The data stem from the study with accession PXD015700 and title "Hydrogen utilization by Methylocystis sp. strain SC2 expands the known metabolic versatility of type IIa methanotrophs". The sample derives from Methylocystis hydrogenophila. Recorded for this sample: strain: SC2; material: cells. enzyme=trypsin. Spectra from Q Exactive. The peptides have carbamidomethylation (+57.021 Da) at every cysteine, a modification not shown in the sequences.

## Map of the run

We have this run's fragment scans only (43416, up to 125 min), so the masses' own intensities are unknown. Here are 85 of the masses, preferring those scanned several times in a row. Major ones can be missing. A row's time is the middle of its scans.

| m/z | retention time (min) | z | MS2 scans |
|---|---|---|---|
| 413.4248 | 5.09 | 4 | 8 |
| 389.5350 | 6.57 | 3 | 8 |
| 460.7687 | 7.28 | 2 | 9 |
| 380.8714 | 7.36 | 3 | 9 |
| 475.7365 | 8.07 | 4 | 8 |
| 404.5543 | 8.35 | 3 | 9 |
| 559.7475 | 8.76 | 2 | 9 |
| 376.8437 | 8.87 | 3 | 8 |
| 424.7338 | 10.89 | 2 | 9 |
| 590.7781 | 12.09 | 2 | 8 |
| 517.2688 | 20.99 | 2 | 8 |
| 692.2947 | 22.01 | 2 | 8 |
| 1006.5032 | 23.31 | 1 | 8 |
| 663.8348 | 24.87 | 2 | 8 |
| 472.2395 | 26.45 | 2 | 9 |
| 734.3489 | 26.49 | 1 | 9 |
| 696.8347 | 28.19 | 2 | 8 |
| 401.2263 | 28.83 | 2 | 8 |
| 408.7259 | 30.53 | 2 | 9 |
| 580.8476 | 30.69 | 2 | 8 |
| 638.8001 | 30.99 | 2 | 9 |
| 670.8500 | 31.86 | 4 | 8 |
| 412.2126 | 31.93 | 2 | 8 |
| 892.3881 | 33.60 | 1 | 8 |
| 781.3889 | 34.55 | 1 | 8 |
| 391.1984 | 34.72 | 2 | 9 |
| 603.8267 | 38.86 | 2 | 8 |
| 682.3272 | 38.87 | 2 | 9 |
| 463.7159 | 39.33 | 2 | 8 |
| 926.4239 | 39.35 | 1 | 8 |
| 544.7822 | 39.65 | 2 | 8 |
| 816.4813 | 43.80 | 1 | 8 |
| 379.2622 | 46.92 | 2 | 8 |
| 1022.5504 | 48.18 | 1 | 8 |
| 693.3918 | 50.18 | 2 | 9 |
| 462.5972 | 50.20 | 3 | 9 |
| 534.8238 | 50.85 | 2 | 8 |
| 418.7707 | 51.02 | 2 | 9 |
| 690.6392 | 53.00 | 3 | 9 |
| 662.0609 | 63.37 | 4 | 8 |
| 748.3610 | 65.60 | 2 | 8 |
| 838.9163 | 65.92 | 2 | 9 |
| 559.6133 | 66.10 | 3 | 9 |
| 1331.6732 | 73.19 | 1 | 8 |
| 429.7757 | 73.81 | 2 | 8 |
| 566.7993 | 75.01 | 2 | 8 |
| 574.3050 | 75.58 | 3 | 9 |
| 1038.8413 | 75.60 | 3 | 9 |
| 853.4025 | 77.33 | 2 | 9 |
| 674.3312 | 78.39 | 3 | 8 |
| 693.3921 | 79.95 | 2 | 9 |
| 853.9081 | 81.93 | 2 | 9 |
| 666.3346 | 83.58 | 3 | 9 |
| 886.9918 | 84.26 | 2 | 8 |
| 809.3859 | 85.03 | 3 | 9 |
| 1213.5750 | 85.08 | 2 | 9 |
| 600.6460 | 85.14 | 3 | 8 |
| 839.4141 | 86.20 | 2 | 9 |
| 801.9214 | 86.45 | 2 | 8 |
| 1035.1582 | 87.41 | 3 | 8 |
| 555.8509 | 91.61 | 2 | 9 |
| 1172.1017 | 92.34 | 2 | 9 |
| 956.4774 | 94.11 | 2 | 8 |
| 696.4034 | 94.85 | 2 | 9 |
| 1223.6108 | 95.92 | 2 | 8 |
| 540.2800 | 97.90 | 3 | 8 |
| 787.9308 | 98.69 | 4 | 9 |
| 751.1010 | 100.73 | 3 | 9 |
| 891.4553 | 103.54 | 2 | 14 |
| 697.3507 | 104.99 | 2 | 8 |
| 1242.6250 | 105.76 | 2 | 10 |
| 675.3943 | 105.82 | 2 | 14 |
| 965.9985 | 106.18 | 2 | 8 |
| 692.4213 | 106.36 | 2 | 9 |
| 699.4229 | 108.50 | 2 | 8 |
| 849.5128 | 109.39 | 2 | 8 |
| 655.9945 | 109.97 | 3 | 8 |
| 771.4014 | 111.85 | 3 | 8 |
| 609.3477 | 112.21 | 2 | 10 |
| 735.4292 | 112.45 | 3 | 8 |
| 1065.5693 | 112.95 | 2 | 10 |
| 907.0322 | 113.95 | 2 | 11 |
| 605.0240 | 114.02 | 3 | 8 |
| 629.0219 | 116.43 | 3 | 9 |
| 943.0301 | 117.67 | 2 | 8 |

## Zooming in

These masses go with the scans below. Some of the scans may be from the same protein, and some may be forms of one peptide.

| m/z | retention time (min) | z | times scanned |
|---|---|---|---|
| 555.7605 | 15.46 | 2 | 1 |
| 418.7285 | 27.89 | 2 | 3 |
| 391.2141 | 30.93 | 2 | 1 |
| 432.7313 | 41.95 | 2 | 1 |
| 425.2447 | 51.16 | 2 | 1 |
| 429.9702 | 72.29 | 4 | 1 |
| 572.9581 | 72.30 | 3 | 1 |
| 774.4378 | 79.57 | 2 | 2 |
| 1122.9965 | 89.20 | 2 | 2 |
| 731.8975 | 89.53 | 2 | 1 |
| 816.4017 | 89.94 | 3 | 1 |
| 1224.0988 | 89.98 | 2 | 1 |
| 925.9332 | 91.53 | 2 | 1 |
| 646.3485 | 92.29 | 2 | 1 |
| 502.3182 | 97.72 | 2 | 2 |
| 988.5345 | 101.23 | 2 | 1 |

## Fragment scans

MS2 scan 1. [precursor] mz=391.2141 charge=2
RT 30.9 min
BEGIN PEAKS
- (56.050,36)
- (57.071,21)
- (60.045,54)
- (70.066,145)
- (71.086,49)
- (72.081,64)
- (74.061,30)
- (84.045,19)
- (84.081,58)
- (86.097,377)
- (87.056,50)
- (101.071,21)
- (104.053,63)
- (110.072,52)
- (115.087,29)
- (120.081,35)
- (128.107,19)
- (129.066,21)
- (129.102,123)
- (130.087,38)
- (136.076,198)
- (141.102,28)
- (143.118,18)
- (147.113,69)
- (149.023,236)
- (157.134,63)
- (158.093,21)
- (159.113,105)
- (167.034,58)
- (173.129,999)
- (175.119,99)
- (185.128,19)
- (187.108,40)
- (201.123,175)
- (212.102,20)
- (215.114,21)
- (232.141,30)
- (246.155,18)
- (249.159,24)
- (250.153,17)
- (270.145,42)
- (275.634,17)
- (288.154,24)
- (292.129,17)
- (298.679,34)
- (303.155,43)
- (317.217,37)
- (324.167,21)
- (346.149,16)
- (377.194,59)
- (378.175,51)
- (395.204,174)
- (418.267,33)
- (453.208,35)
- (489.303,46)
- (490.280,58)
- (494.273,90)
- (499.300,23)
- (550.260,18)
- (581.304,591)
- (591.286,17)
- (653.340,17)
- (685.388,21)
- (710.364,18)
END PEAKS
Sequences that fit:
  SLSVYGR (very high)
Source protein: Multifunctional fusion protein (aroB, A0ABX6EJC9, Methylocystis rosea)
Fragment annotation:
m/z 60.045: a1
m/z 72.081: Imm-V
m/z 86.097: Imm-L/I
m/z 136.076: Imm-Y
m/z 158.093: y1-NH3
m/z 173.129: a2
m/z 175.119: y1
m/z 201.123: b2
m/z 215.114: y2-NH3
m/z 232.141: y2
m/z 270.145: b3-H2O
m/z 288.154: b3
m/z 377.194: y3-H2O
m/z 378.175: y3-NH3
m/z 395.204: y3
m/z 494.273: y4
m/z 581.304: y5
Probable co-eluting peptide: SVHEPMATGLK, charge 3, m/z 390.54; its peaks: y1 147.113, b2 187.108, y3 317.217, b3 324.167, y4 418.267, b4 453.208, y5 489.303, b5 550.260

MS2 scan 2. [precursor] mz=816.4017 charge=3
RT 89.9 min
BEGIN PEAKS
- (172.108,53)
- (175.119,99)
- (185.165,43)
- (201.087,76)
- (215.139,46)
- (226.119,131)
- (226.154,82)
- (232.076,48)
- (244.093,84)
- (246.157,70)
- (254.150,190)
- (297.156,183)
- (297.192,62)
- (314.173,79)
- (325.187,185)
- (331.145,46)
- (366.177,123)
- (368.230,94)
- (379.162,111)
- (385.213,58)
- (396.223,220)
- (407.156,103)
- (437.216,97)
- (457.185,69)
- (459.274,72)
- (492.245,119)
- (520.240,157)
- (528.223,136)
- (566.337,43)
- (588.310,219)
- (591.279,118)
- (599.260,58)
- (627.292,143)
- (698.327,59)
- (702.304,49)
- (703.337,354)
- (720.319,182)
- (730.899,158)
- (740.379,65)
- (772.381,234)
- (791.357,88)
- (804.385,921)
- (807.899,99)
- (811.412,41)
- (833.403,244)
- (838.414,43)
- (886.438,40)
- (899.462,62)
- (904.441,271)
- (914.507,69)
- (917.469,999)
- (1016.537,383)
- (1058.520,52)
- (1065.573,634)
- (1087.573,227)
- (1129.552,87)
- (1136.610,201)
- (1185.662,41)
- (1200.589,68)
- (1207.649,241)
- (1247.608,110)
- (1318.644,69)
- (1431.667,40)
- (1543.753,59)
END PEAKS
Sequences that fit:
  AGDYIAEIAPGAACAVITDENVAR (very high)
Source protein: Multifunctional fusion protein (aroB, A0ABX6EJC9, Methylocystis rosea)
Fragment annotation:
m/z 175.119: y1
m/z 201.087: int AE
m/z 215.139: int IT
m/z 226.119: int APG
m/z 232.076: int AC
m/z 244.093: b3
m/z 246.157: y2
m/z 297.156: int APGA
m/z 314.173: int IAE
m/z 331.145: int CAV
m/z 379.162: a4
m/z 407.156: b4
m/z 457.185: int PGAAC
m/z 492.245: a5
m/z 520.240: b5
m/z 528.223: int PGAACA
m/z 588.310: y5
m/z 591.279: b6
m/z 702.304: b7-H2O
m/z 703.337: y6
m/z 720.319: b7
m/z 772.381: y15(2+)
m/z 804.385: y7
m/z 807.899: y16(2+)
m/z 833.403: b8
m/z 886.438: b9-H2O
m/z 899.462: y8-H2O
m/z 904.441: b9
m/z 917.469: y8
m/z 1016.537: y9
m/z 1058.520: b11
m/z 1087.573: y10
m/z 1129.552: b12
m/z 1200.589: b13
m/z 1247.608: y11
m/z 1318.644: y12
m/z 1431.667: b15
m/z 1543.753: y15

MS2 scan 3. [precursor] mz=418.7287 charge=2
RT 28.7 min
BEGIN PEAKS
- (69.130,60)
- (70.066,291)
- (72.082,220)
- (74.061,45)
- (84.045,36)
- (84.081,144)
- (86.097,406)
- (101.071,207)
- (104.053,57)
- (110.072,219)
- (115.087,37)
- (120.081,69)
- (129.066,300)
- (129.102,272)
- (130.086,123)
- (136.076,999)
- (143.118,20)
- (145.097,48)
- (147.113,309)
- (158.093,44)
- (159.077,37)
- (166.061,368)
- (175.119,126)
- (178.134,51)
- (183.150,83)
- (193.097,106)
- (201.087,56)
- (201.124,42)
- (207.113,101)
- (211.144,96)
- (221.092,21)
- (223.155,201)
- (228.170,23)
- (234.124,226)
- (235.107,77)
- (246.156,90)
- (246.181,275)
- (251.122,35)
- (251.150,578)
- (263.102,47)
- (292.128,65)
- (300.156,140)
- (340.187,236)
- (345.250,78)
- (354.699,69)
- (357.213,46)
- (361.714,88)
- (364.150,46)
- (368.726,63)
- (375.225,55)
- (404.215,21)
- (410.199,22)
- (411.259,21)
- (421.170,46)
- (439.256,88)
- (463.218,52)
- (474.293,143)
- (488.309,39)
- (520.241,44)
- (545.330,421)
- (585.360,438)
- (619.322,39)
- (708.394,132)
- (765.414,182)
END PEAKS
Sequences that fit:
  AGYAEVVK (very high)
Source protein: Multifunctional fusion protein (aroB, A0ABX6EJC9, Methylocystis rosea)
Fragment annotation:
m/z 72.082: Imm-V
m/z 84.045: Imm-E-H2O
m/z 84.081: Imm-K-NH3
m/z 101.071: a2
m/z 129.066: b2
m/z 129.102: y1-H2O
m/z 130.086: y1-NH3
m/z 136.076: Imm-Y
m/z 147.113: y1
m/z 228.170: y2-H2O
m/z 246.181: y2
m/z 292.128: b3
m/z 300.156: int AEV
m/z 345.250: y3
m/z 354.699: y6(2+)
m/z 364.150: int YAE
m/z 421.170: int GYAE
m/z 463.218: int YAEV
m/z 474.293: y4
m/z 545.330: y5
m/z 708.394: y6
m/z 765.414: y7

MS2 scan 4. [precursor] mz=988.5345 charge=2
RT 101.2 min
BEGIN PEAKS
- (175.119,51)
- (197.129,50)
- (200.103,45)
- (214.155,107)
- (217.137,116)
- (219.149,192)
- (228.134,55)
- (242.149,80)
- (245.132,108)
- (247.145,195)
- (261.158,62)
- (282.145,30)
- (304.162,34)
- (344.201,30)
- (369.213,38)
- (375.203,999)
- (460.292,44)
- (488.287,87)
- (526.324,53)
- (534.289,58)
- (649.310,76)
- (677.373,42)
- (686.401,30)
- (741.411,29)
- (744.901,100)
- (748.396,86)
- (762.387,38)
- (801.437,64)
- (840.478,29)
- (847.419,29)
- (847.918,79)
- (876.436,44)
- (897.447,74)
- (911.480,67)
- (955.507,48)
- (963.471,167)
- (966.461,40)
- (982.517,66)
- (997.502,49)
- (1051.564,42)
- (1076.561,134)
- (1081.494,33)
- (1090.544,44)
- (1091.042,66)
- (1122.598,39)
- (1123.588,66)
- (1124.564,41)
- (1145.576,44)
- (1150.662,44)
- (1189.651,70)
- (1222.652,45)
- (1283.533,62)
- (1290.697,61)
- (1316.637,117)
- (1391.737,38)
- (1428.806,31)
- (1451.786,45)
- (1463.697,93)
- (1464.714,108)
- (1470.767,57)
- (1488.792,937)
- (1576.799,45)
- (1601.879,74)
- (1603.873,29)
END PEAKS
Sequences that fit:
  FVQIPTTLLSQVDSSVGGK (very high)
Source protein: Multifunctional fusion protein (aroB, A0ABX6EJC9, Methylocystis rosea)
Fragment annotation:
m/z 214.155: int QI-CO
m/z 219.149: a2
m/z 228.134: int VQ
m/z 242.149: int QI
m/z 247.145: b2
m/z 261.158: y3
m/z 375.203: b3
m/z 460.292: a4
m/z 488.287: b4
m/z 526.324: int PTTLL
m/z 534.289: y6
m/z 649.310: y7
m/z 686.401: b6
m/z 744.901: y15(2+)
m/z 748.396: y8
m/z 801.437: y16(2+)
m/z 876.436: y9
m/z 963.471: y10
m/z 1076.561: y11
m/z 1189.651: y12
m/z 1290.697: y13
m/z 1391.737: y14
m/z 1470.767: y15-H2O
m/z 1488.792: y15
m/z 1601.879: y16

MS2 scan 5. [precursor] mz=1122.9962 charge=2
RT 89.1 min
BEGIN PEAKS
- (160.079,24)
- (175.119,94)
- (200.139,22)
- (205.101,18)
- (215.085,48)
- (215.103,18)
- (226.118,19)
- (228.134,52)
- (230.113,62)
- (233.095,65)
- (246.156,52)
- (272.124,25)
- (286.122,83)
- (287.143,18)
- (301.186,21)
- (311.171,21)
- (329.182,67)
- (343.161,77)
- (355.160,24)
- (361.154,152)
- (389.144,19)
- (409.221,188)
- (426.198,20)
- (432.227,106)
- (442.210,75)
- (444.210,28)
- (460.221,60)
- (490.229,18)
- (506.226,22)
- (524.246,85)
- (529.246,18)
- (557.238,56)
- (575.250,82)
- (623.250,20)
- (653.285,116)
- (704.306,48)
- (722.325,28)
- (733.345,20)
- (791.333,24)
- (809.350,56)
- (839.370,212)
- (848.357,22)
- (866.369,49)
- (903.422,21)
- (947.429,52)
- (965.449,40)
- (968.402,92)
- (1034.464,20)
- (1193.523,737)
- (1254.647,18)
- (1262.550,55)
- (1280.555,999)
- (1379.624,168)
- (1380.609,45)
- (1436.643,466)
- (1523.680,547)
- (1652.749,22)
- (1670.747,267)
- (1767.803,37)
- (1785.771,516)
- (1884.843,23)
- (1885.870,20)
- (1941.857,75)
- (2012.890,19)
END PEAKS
Sequences that fit:
  MTAGVDFSGVSPQEWEDYAR (very high)
Source protein: Alpha/beta hydrolase (EHO51_03235, A0A3G8M4G7, Methylocystis rosea)
Fragment annotation:
m/z 175.119: y1
m/z 205.101: a2
m/z 215.085: b2-H2O
m/z 215.103: int VD
m/z 226.118: int PQ
m/z 228.134: int AGV
m/z 230.113: int TAG
m/z 233.095: b2
m/z 246.156: y2
m/z 272.124: int GVD
m/z 286.122: b3-H2O
m/z 329.182: int TAGV
m/z 343.161: int AGVD
m/z 355.160: int PQE
m/z 361.154: b4
m/z 409.221: y3
m/z 432.227: a5
m/z 442.210: b5-H2O
m/z 460.221: b5
m/z 524.246: y4
m/z 557.238: b6-H2O
m/z 575.250: b6
m/z 653.285: y5
m/z 704.306: b7-H2O
m/z 722.325: b7
m/z 791.333: b8-H2O
m/z 809.350: b8
m/z 839.370: y6
m/z 848.357: b9-H2O
m/z 866.369: b9
m/z 947.429: b10-H2O
m/z 965.449: b10
m/z 968.402: y7
m/z 1034.464: b11-H2O
m/z 1193.523: y9
m/z 1262.550: y10-H2O
m/z 1280.555: y10
m/z 1379.624: y11
m/z 1436.643: y12
m/z 1523.680: y13
m/z 1652.749: y14-H2O
m/z 1670.747: y14
m/z 1785.771: y15
m/z 1884.843: y16
m/z 1941.857: y17
m/z 2012.890: y18

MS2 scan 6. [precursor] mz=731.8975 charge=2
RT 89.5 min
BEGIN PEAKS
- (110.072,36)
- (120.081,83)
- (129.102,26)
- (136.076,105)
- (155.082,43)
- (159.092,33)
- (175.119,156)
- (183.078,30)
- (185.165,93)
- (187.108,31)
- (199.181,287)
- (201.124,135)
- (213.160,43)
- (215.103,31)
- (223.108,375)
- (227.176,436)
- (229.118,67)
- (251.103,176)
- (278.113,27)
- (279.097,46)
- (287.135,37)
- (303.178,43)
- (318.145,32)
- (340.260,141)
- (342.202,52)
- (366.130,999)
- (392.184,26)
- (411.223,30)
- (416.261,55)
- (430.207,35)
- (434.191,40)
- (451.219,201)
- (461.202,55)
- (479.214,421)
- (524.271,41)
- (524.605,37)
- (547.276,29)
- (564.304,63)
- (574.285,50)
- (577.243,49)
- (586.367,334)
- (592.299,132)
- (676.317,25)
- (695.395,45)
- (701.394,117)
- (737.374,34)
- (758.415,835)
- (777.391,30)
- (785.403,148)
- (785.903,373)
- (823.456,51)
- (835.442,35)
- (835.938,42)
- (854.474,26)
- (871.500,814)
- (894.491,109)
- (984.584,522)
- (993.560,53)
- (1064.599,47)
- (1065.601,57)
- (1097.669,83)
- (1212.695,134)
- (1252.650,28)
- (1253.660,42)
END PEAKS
Sequences that fit:
  SYDIIIGDGLLQR (very high)
Source protein: Multifunctional fusion protein (aroB, A0ABX6EJC9, Methylocystis rosea)
Fragment annotation:
m/z 136.076: Imm-Y
m/z 175.119: y1
m/z 199.181: int II-CO
m/z 201.124: int DI-CO
m/z 223.108: a2
m/z 227.176: int II
m/z 229.118: int DI
m/z 251.103: b2
m/z 279.097: int YD
m/z 303.178: y2
m/z 340.260: int III
m/z 342.202: int DII
m/z 366.130: b3
m/z 392.184: int YDI
m/z 416.261: y3
m/z 451.219: a4
m/z 461.202: b4-H2O
m/z 479.214: b4
m/z 564.304: a5
m/z 574.285: b5-H2O
m/z 586.367: y5
m/z 592.299: b5
m/z 701.394: y6
m/z 758.415: y7
m/z 854.474: y8-NH3
m/z 871.500: y8
m/z 984.584: y9
m/z 1097.669: y10
m/z 1212.695: y11

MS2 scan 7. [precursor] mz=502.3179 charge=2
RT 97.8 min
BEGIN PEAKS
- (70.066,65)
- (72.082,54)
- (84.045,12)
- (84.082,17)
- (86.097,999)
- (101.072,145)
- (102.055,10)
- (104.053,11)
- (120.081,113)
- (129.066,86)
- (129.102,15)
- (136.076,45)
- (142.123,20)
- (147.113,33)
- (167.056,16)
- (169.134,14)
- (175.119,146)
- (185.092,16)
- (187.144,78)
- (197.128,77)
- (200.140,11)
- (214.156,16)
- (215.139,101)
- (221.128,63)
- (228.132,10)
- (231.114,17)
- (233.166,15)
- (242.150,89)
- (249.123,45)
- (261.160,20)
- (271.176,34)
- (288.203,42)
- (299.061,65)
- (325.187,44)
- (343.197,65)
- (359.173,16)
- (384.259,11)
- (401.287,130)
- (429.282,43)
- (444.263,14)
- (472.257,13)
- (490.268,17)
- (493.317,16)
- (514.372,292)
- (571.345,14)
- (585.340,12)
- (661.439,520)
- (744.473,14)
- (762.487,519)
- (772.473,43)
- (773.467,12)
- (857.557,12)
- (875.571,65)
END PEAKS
Sequences that fit:
  GALTFILLR (very high)
Source protein: Multifunctional fusion protein (aroB, A0ABX6EJC9, Methylocystis rosea)
Fragment annotation:
m/z 86.097: Imm-L/I
m/z 101.072: a2
m/z 120.081: Imm-F
m/z 129.066: b2
m/z 175.119: y1
m/z 187.144: int LT-CO
m/z 197.128: int LT-H2O
m/z 214.156: a3
m/z 215.139: int LT
m/z 221.128: int TF-CO
m/z 231.114: int TF-H2O
m/z 233.166: int FI-CO
m/z 242.150: b3
m/z 249.123: int TF
m/z 261.160: int FI
m/z 271.176: y2-NH3
m/z 288.203: y2
m/z 325.187: b4-H2O
m/z 343.197: b4
m/z 384.259: y3-NH3
m/z 401.287: y3
m/z 429.282: y7-H2O(2+)
m/z 472.257: b5-H2O
m/z 490.268: b5
m/z 493.317: precursor-H2O(2+)
m/z 514.372: y4
m/z 585.340: b6-H2O
m/z 661.439: y5
m/z 744.473: y6-H2O
m/z 762.487: y6
m/z 857.557: y7-H2O
m/z 875.571: y7

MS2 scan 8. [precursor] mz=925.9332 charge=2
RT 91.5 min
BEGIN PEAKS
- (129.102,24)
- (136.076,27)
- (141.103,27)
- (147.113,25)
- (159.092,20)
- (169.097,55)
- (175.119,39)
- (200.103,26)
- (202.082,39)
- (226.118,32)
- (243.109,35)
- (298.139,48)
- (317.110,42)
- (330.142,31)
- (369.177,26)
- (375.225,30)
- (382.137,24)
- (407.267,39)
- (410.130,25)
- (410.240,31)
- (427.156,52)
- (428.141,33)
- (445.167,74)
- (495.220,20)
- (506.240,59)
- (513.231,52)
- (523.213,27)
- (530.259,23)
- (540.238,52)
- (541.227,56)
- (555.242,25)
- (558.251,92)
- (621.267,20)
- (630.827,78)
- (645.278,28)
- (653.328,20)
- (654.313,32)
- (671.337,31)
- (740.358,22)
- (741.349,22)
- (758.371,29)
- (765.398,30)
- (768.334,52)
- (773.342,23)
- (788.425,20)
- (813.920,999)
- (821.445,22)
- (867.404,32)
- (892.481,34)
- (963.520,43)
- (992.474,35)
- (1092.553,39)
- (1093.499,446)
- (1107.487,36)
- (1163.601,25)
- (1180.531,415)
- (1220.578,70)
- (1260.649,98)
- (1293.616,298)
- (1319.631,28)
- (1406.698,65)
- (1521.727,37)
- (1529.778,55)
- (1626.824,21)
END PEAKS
Sequences that fit:
  GANSDILSPEVFDEMAR (very high)
Source protein: Alpha/beta hydrolase (EHO51_03235, A0A3G8M4G7, Methylocystis rosea)
Fragment annotation:
m/z 175.119: y1
m/z 202.082: int NS
m/z 243.109: b3
m/z 317.110: int NSD
m/z 330.142: b4
m/z 427.156: b5-H2O
m/z 428.141: b5-NH3
m/z 445.167: b5
m/z 506.240: y4
m/z 530.259: a6
m/z 540.238: b6-H2O
m/z 541.227: b6-NH3
m/z 558.251: b6
m/z 621.267: y5
m/z 653.328: b7-H2O
m/z 654.313: b7-NH3
m/z 671.337: b7
m/z 740.358: b8-H2O
m/z 741.349: b8-NH3
m/z 758.371: b8
m/z 768.334: y6
m/z 867.404: y7
m/z 1093.499: y9
m/z 1180.531: y10
m/z 1293.616: y11
m/z 1406.698: y12
m/z 1521.727: y13

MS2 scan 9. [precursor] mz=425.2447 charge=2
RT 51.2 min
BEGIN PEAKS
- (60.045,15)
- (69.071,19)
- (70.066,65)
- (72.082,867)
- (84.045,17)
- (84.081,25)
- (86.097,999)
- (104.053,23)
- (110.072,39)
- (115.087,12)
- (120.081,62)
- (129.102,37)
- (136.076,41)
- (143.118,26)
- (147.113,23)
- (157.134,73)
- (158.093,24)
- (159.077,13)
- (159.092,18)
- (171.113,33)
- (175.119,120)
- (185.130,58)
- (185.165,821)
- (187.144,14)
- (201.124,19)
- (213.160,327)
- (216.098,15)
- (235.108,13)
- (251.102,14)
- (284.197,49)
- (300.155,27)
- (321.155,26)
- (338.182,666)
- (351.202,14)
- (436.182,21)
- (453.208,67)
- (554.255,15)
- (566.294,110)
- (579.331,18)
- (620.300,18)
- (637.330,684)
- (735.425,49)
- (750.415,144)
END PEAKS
Sequences that fit:
  VLALDYR (very high)
Source protein: a variant or close relative of Alpha/beta hydrolase (EHO51_03235, A0A3G8M4G7, Methylocystis rosea)
Fragment annotation:
m/z 72.082: Imm-V
m/z 86.097: Imm-L/I
m/z 136.076: Imm-Y
m/z 157.134: int LA-CO
m/z 158.093: y1-NH3
m/z 175.119: y1
m/z 185.130: int LA
m/z 185.165: a2
m/z 213.160: b2
m/z 284.197: b3
m/z 300.155: int ALD
m/z 321.155: y2-NH3
m/z 338.182: y2
m/z 436.182: y3-NH3
m/z 453.208: y3
m/z 566.294: y4
m/z 620.300: y5-NH3
m/z 637.330: y5
m/z 750.415: y6

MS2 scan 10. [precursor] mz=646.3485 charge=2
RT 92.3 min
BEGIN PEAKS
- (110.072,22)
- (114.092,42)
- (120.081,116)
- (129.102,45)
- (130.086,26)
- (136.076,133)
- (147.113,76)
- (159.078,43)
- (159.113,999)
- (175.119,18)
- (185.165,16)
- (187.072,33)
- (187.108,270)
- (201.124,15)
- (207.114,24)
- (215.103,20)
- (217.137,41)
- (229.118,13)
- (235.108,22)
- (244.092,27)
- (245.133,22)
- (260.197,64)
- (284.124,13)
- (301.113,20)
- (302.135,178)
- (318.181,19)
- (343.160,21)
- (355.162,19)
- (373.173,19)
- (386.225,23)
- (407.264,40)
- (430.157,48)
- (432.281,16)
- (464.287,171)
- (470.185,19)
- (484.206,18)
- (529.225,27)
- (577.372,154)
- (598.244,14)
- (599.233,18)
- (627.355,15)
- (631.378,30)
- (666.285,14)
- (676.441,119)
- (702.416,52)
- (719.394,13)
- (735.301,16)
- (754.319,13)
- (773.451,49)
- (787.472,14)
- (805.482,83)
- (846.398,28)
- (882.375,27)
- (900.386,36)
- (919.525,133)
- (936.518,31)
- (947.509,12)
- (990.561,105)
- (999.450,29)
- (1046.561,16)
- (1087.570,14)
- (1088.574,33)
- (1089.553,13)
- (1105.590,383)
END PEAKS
Sequences that fit:
  SVDANEVLGFLK (very high)
Source protein: Multifunctional fusion protein (aroB, A0ABX6EJC9, Methylocystis rosea)
Fragment annotation:
m/z 120.081: Imm-F
m/z 129.102: y1-H2O
m/z 130.086: y1-NH3
m/z 147.113: y1
m/z 159.078: int DA-CO
m/z 159.113: a2
m/z 187.072: int DA
m/z 187.108: b2
m/z 201.124: int EV-CO
m/z 215.103: int VD
m/z 229.118: int EV
m/z 244.092: int NE
m/z 260.197: y2
m/z 284.124: b3-H2O
m/z 301.113: int DAN
m/z 302.135: b3
m/z 318.181: int LGF
m/z 343.160: int NEV
m/z 355.162: b4-H2O
m/z 373.173: b4
m/z 407.264: y3
m/z 430.157: int DANE
m/z 464.287: y4
m/z 470.185: b5-NH3
m/z 577.372: y5
m/z 598.244: b6-H2O
m/z 599.233: b6-NH3
m/z 676.441: y6
m/z 787.472: y7-H2O
m/z 805.482: y7
m/z 919.525: y8
m/z 990.561: y9
m/z 1087.570: y10-H2O
m/z 1105.590: y10

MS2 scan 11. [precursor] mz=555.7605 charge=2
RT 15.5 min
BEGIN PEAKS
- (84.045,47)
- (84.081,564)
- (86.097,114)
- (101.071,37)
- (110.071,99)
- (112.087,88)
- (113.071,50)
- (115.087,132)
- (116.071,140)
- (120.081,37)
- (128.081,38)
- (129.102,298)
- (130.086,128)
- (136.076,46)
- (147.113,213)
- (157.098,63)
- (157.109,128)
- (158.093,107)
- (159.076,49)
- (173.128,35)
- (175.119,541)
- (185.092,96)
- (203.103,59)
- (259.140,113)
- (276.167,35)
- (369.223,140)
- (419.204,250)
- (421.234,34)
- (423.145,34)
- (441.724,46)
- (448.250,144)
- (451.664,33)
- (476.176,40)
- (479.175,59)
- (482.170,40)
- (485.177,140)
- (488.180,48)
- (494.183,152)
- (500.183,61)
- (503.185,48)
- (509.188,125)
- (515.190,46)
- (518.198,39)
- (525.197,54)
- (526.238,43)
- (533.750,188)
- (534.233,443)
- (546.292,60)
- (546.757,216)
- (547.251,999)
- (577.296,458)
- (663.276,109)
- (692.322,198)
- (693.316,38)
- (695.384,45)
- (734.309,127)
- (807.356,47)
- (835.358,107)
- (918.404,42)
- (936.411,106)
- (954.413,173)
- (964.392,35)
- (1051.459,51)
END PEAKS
Sequences that fit: no reliable match

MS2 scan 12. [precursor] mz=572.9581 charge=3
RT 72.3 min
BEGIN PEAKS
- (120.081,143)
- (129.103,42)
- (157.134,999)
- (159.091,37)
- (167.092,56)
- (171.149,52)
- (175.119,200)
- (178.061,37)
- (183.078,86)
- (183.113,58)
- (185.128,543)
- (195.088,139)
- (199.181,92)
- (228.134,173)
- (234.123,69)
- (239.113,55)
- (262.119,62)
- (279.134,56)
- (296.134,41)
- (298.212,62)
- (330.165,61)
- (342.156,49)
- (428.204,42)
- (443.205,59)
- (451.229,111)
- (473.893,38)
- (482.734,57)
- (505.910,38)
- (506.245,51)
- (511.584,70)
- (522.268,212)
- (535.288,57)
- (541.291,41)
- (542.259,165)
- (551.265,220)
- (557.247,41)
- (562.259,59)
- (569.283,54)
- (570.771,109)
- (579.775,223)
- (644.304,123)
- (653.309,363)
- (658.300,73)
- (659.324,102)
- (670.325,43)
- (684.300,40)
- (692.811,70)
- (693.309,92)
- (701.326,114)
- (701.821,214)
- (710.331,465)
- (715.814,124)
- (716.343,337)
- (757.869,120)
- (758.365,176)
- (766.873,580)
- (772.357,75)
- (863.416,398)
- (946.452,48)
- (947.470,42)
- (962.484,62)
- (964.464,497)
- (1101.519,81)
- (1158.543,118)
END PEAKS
Sequences that fit:
  ALLNFGHTFGHAFER (very high)
Source protein: a variant or close relative of Multifunctional fusion protein (aroB, A0ABX6EJC9, Methylocystis rosea)
Fragment annotation:
m/z 120.081: Imm-F
m/z 157.134: a2
m/z 167.092: int GH-CO
m/z 175.119: y1
m/z 185.128: b2
m/z 195.088: int GH
m/z 228.134: int LN
m/z 234.123: int NF-CO
m/z 239.113: int HT
m/z 262.119: int NF
m/z 296.134: int GHT
m/z 298.212: b3
m/z 330.165: y5(2+)
m/z 342.156: int FGH
m/z 443.205: int FGHT
m/z 451.229: y3
m/z 473.893: y12(3+)
m/z 482.734: y8(2+)
m/z 511.584: y13(3+)
m/z 522.268: y4
m/z 542.259: y9-H2O(2+)
m/z 551.265: y9(2+)
m/z 570.771: y10-H2O(2+)
m/z 579.775: y10(2+)
m/z 644.304: y11-H2O(2+)
m/z 653.309: y11(2+)
m/z 659.324: y5
m/z 701.326: y12-H2O(2+)
m/z 701.821: y12-NH3(2+)
m/z 710.331: y12(2+)
m/z 716.343: y6
m/z 757.869: y13-H2O(2+)
m/z 758.365: y13-NH3(2+)
m/z 766.873: y13(2+)
m/z 863.416: y7
m/z 946.452: y8-H2O
m/z 964.464: y8
m/z 1101.519: y9
m/z 1158.543: y10

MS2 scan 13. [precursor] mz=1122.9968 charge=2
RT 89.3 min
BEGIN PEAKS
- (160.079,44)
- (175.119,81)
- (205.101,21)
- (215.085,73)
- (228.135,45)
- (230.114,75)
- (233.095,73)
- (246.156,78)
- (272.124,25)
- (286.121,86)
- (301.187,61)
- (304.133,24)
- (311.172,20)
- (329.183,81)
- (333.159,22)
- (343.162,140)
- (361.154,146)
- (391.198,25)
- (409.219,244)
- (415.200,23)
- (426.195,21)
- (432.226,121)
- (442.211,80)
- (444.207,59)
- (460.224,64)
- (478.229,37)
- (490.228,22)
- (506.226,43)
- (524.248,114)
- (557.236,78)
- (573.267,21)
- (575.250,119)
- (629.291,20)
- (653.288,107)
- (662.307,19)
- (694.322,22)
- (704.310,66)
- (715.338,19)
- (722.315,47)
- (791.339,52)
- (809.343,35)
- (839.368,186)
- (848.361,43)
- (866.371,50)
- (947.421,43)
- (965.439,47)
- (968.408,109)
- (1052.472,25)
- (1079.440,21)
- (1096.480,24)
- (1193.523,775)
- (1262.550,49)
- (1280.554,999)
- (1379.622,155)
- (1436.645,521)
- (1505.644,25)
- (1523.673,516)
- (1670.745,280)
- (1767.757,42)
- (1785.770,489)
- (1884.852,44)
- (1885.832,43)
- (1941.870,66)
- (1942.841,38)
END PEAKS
Same precursor as scan 5 and at about the same time. The peaks in common include scan 5's y10, y11, y12, y13, y14, y15, y16 and y17.
Sequences that fit:
  MTAGVDFSGVSPQEWEDYAR (very high)
Source protein: Alpha/beta hydrolase (EHO51_03235, A0A3G8M4G7, Methylocystis rosea)
Fragment annotation:
m/z 175.119: y1
m/z 205.101: a2
m/z 215.085: b2-H2O
m/z 228.135: int AGV
m/z 230.114: int TAG
m/z 233.095: b2
m/z 246.156: y2
m/z 272.124: int GVD
m/z 286.121: b3-H2O
m/z 304.133: b3
m/z 329.183: int TAGV
m/z 333.159: a4
m/z 343.162: int AGVD
m/z 361.154: b4
m/z 391.198: int FSGV
m/z 409.219: y3
m/z 432.226: a5
m/z 442.211: b5-H2O
m/z 460.224: b5
m/z 524.248: y4
m/z 557.236: b6-H2O
m/z 575.250: b6
m/z 653.288: y5
m/z 694.322: a7
m/z 704.310: b7-H2O
m/z 722.315: b7
m/z 791.339: b8-H2O
m/z 809.343: b8
m/z 839.368: y6
m/z 848.361: b9-H2O
m/z 866.371: b9
m/z 947.421: b10-H2O
m/z 965.439: b10
m/z 968.408: y7
m/z 1052.472: b11
m/z 1079.440: y8-NH3
m/z 1193.523: y9
m/z 1262.550: y10-H2O
m/z 1280.554: y10
m/z 1379.622: y11
m/z 1436.645: y12
m/z 1523.673: y13
m/z 1670.745: y14
m/z 1767.757: y15-H2O
m/z 1785.770: y15
m/z 1884.852: y16
m/z 1941.870: y17

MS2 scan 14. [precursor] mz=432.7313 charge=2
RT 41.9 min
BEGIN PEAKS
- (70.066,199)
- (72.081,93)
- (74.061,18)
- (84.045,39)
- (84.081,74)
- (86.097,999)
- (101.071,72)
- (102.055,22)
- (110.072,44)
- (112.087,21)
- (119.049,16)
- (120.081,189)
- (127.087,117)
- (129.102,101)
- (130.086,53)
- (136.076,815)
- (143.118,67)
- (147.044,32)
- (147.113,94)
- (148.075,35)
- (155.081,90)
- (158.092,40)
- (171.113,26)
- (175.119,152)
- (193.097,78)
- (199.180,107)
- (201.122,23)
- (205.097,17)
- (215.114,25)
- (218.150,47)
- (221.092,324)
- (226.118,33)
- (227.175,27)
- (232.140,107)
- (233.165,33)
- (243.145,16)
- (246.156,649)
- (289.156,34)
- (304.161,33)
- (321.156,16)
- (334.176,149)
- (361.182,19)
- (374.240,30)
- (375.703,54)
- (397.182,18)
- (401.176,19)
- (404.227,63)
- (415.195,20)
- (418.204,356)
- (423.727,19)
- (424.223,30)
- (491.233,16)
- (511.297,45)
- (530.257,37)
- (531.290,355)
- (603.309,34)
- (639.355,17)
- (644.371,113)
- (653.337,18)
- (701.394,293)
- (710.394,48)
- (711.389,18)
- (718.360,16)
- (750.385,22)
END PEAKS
Sequences that fit:
  YGLIGDAR (very high)
Source protein: Multifunctional fusion protein (aroB, A0ABX6EJC9, Methylocystis rosea)
Fragment annotation:
m/z 86.097: Imm-L/I
m/z 112.087: Imm-R-NH3
m/z 136.076: Imm-Y
m/z 143.118: int GL-CO
m/z 158.092: y1-NH3
m/z 171.113: int GL
m/z 175.119: y1
m/z 193.097: a2
m/z 199.180: int LI-CO
m/z 221.092: b2
m/z 227.175: int LI
m/z 246.156: y2
m/z 334.176: b3
m/z 361.182: y3
m/z 401.176: y4-NH3
m/z 418.204: y4
m/z 423.727: precursor-H2O(2+)
m/z 424.223: precursor-NH3(2+)
m/z 531.290: y5
m/z 644.371: y6
m/z 701.394: y7

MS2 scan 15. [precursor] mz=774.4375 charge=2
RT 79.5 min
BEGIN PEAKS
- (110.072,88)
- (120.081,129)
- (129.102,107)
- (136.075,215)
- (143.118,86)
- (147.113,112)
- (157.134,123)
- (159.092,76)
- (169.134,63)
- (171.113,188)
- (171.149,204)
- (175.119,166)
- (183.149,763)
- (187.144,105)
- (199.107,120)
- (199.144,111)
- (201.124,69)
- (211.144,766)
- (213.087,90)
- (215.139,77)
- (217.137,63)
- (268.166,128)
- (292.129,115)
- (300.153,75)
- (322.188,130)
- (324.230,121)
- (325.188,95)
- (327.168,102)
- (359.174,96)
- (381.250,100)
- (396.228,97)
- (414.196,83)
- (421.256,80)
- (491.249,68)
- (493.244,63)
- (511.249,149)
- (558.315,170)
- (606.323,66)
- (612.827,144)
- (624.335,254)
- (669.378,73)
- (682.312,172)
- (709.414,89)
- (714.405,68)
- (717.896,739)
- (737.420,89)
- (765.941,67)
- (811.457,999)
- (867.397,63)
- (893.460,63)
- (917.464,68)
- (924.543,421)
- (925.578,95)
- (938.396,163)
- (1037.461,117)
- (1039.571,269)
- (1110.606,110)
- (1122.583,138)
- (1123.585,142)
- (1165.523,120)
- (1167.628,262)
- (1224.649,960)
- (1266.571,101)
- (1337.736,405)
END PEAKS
Sequences that fit: no peptide assigned

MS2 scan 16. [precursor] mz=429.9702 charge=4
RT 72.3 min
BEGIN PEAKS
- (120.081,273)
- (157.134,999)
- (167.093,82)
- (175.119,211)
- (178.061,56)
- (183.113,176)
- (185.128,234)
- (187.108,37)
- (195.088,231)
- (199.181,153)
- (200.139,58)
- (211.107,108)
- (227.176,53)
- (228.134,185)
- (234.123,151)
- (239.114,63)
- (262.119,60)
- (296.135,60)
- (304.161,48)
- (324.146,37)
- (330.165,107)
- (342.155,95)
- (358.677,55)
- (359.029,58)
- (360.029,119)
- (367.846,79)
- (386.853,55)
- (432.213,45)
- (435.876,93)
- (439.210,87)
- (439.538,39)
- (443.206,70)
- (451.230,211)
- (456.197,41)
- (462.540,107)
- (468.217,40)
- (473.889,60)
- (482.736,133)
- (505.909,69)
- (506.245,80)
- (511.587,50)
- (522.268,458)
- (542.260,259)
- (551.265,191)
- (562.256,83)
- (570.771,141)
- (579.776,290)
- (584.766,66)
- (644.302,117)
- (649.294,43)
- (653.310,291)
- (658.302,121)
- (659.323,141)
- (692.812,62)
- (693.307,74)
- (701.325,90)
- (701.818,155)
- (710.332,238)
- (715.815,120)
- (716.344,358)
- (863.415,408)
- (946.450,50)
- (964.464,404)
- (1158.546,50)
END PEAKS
Same neutral mass as scan 12, in a different charge state and at about the same time. The peaks in common include scan 12's y8(2+), y9(2+), y10, y10(2+), y11(2+), y12(2+), y12(3+) and y13(3+).
Sequences that fit:
  ALLNFGHTFGHAFER (very high)
Source protein: a variant or close relative of Multifunctional fusion protein (aroB, A0ABX6EJC9, Methylocystis rosea)
Fragment annotation:
m/z 120.081: Imm-F
m/z 157.134: a2
m/z 167.093: int GH-CO
m/z 175.119: y1
m/z 185.128: b2
m/z 195.088: int GH
m/z 199.181: int LL-CO
m/z 200.139: int LN-CO
m/z 227.176: int LL
m/z 228.134: int LN
m/z 234.123: int NF-CO
m/z 239.114: int HT
m/z 262.119: int NF
m/z 296.135: int GHT
m/z 304.161: y2
m/z 330.165: y5(2+)
m/z 342.155: int FGH
m/z 358.677: y6(2+)
m/z 367.846: y9(3+)
m/z 386.853: y10(3+)
m/z 432.213: y7(2+)
m/z 435.876: y11(3+)
m/z 443.206: int FGHT
m/z 451.230: y3
m/z 456.197: int NFGH
m/z 473.889: y12(3+)
m/z 482.736: y8(2+)
m/z 511.587: y13(3+)
m/z 522.268: y4
m/z 542.260: y9-H2O(2+)
m/z 551.265: y9(2+)
m/z 570.771: y10-H2O(2+)
m/z 579.776: y10(2+)
m/z 644.302: y11-H2O(2+)
m/z 653.310: y11(2+)
m/z 659.323: y5
m/z 701.325: y12-H2O(2+)
m/z 701.818: y12-NH3(2+)
m/z 710.332: y12(2+)
m/z 716.344: y6
m/z 863.415: y7
m/z 946.450: y8-H2O
m/z 964.464: y8
m/z 1158.546: y10

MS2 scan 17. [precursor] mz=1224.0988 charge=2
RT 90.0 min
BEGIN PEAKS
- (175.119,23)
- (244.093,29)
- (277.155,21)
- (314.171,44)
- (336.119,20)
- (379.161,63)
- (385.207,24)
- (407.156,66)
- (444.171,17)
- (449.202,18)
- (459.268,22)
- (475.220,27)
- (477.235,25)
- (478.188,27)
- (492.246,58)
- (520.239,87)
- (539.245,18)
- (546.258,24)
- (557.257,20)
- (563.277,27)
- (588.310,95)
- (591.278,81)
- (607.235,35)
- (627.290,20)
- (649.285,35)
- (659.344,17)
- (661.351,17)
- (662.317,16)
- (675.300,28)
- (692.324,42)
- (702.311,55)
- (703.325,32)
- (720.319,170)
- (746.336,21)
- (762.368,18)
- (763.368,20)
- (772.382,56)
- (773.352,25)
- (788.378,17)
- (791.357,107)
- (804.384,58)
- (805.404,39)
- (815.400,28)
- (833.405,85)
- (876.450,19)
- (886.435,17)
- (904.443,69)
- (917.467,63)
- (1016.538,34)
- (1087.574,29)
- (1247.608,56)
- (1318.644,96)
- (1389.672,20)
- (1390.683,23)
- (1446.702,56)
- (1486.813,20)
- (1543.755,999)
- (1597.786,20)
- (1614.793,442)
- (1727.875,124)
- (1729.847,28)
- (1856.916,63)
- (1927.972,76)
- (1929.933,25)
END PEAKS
The same neutral mass as scan 2, at another charge and at about the same time. The peaks in common include that scan's y7, y8, y9, y10, y11, y12, y15 and y15(2+).
Sequences that fit:
  AGDYIAEIAPGAACAVITDENVAR (very high)
Source protein: Multifunctional fusion protein (aroB, A0ABX6EJC9, Methylocystis rosea)
Fragment annotation:
m/z 175.119: y1
m/z 244.093: b3
m/z 277.155: int YI
m/z 314.171: int IAE
m/z 336.119: int GDY
m/z 379.161: a4
m/z 385.207: int AEIA
m/z 407.156: b4
m/z 449.202: int GDYI
m/z 459.268: y4
m/z 477.235: int YIAE
m/z 492.246: a5
m/z 520.239: b5
m/z 588.310: y5
m/z 591.278: b6
m/z 692.324: a7
m/z 702.311: b7-H2O
m/z 720.319: b7
m/z 763.368: y15-H2O(2+)
m/z 772.382: y15(2+)
m/z 804.384: y7
m/z 815.400: b8-H2O
m/z 833.405: b8
m/z 876.450: a9
m/z 886.435: b9-H2O
m/z 904.443: b9
m/z 917.467: y8
m/z 1016.538: y9
m/z 1087.574: y10
m/z 1247.608: y11
m/z 1318.644: y12
m/z 1389.672: y13
m/z 1390.683: y13 13C
m/z 1446.702: y14
m/z 1543.755: y15
m/z 1614.793: y16
m/z 1727.875: y17
m/z 1856.916: y18
m/z 1927.972: y19

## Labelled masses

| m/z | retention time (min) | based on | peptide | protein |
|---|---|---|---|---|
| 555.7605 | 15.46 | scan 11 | unknown | - |
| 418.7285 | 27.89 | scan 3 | AGYAEVVK | aroB |
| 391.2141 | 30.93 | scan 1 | SLSVYGR | aroB |
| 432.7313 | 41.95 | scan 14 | YGLIGDAR | aroB |
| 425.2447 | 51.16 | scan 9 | VLALDYR | a variant or close relative of Alpha/beta hydrolase (A0A3G8M4G7) |
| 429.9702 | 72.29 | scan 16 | ALLNFGHTFGHAFER | a variant or close relative of aroB |
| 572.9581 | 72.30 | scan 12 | ALLNFGHTFGHAFER | a variant or close relative of aroB |
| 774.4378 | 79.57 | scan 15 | unknown | - |
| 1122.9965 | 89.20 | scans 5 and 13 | MTAGVDFSGVSPQEWEDYAR | Alpha/beta hydrolase (A0A3G8M4G7) |
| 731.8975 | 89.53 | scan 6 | SYDIIIGDGLLQR | aroB |
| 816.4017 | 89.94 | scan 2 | AGDYIAEIAPGAACAVITDENVAR | aroB |
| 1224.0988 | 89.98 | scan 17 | AGDYIAEIAPGAACAVITDENVAR | aroB |
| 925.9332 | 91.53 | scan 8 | GANSDILSPEVFDEMAR | Alpha/beta hydrolase (A0A3G8M4G7) |
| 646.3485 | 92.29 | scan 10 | SVDANEVLGFLK | aroB |
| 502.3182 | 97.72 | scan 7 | GALTFILLR | aroB |
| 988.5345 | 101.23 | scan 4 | FVQIPTTLLSQVDSSVGGK | aroB |

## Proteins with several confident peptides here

- Scans 1, 2, 3, 4, 6, 7, 10, 12, 14, 16 and 17: 9 peptides of Multifunctional fusion protein (aroB, A0ABX6EJC9, Methylocystis rosea) or of its close relatives.
- Scans 5, 8, 9 and 13: 3 peptides of Alpha/beta hydrolase (EHO51_03235, A0A3G8M4G7, Methylocystis rosea) or of its close relatives.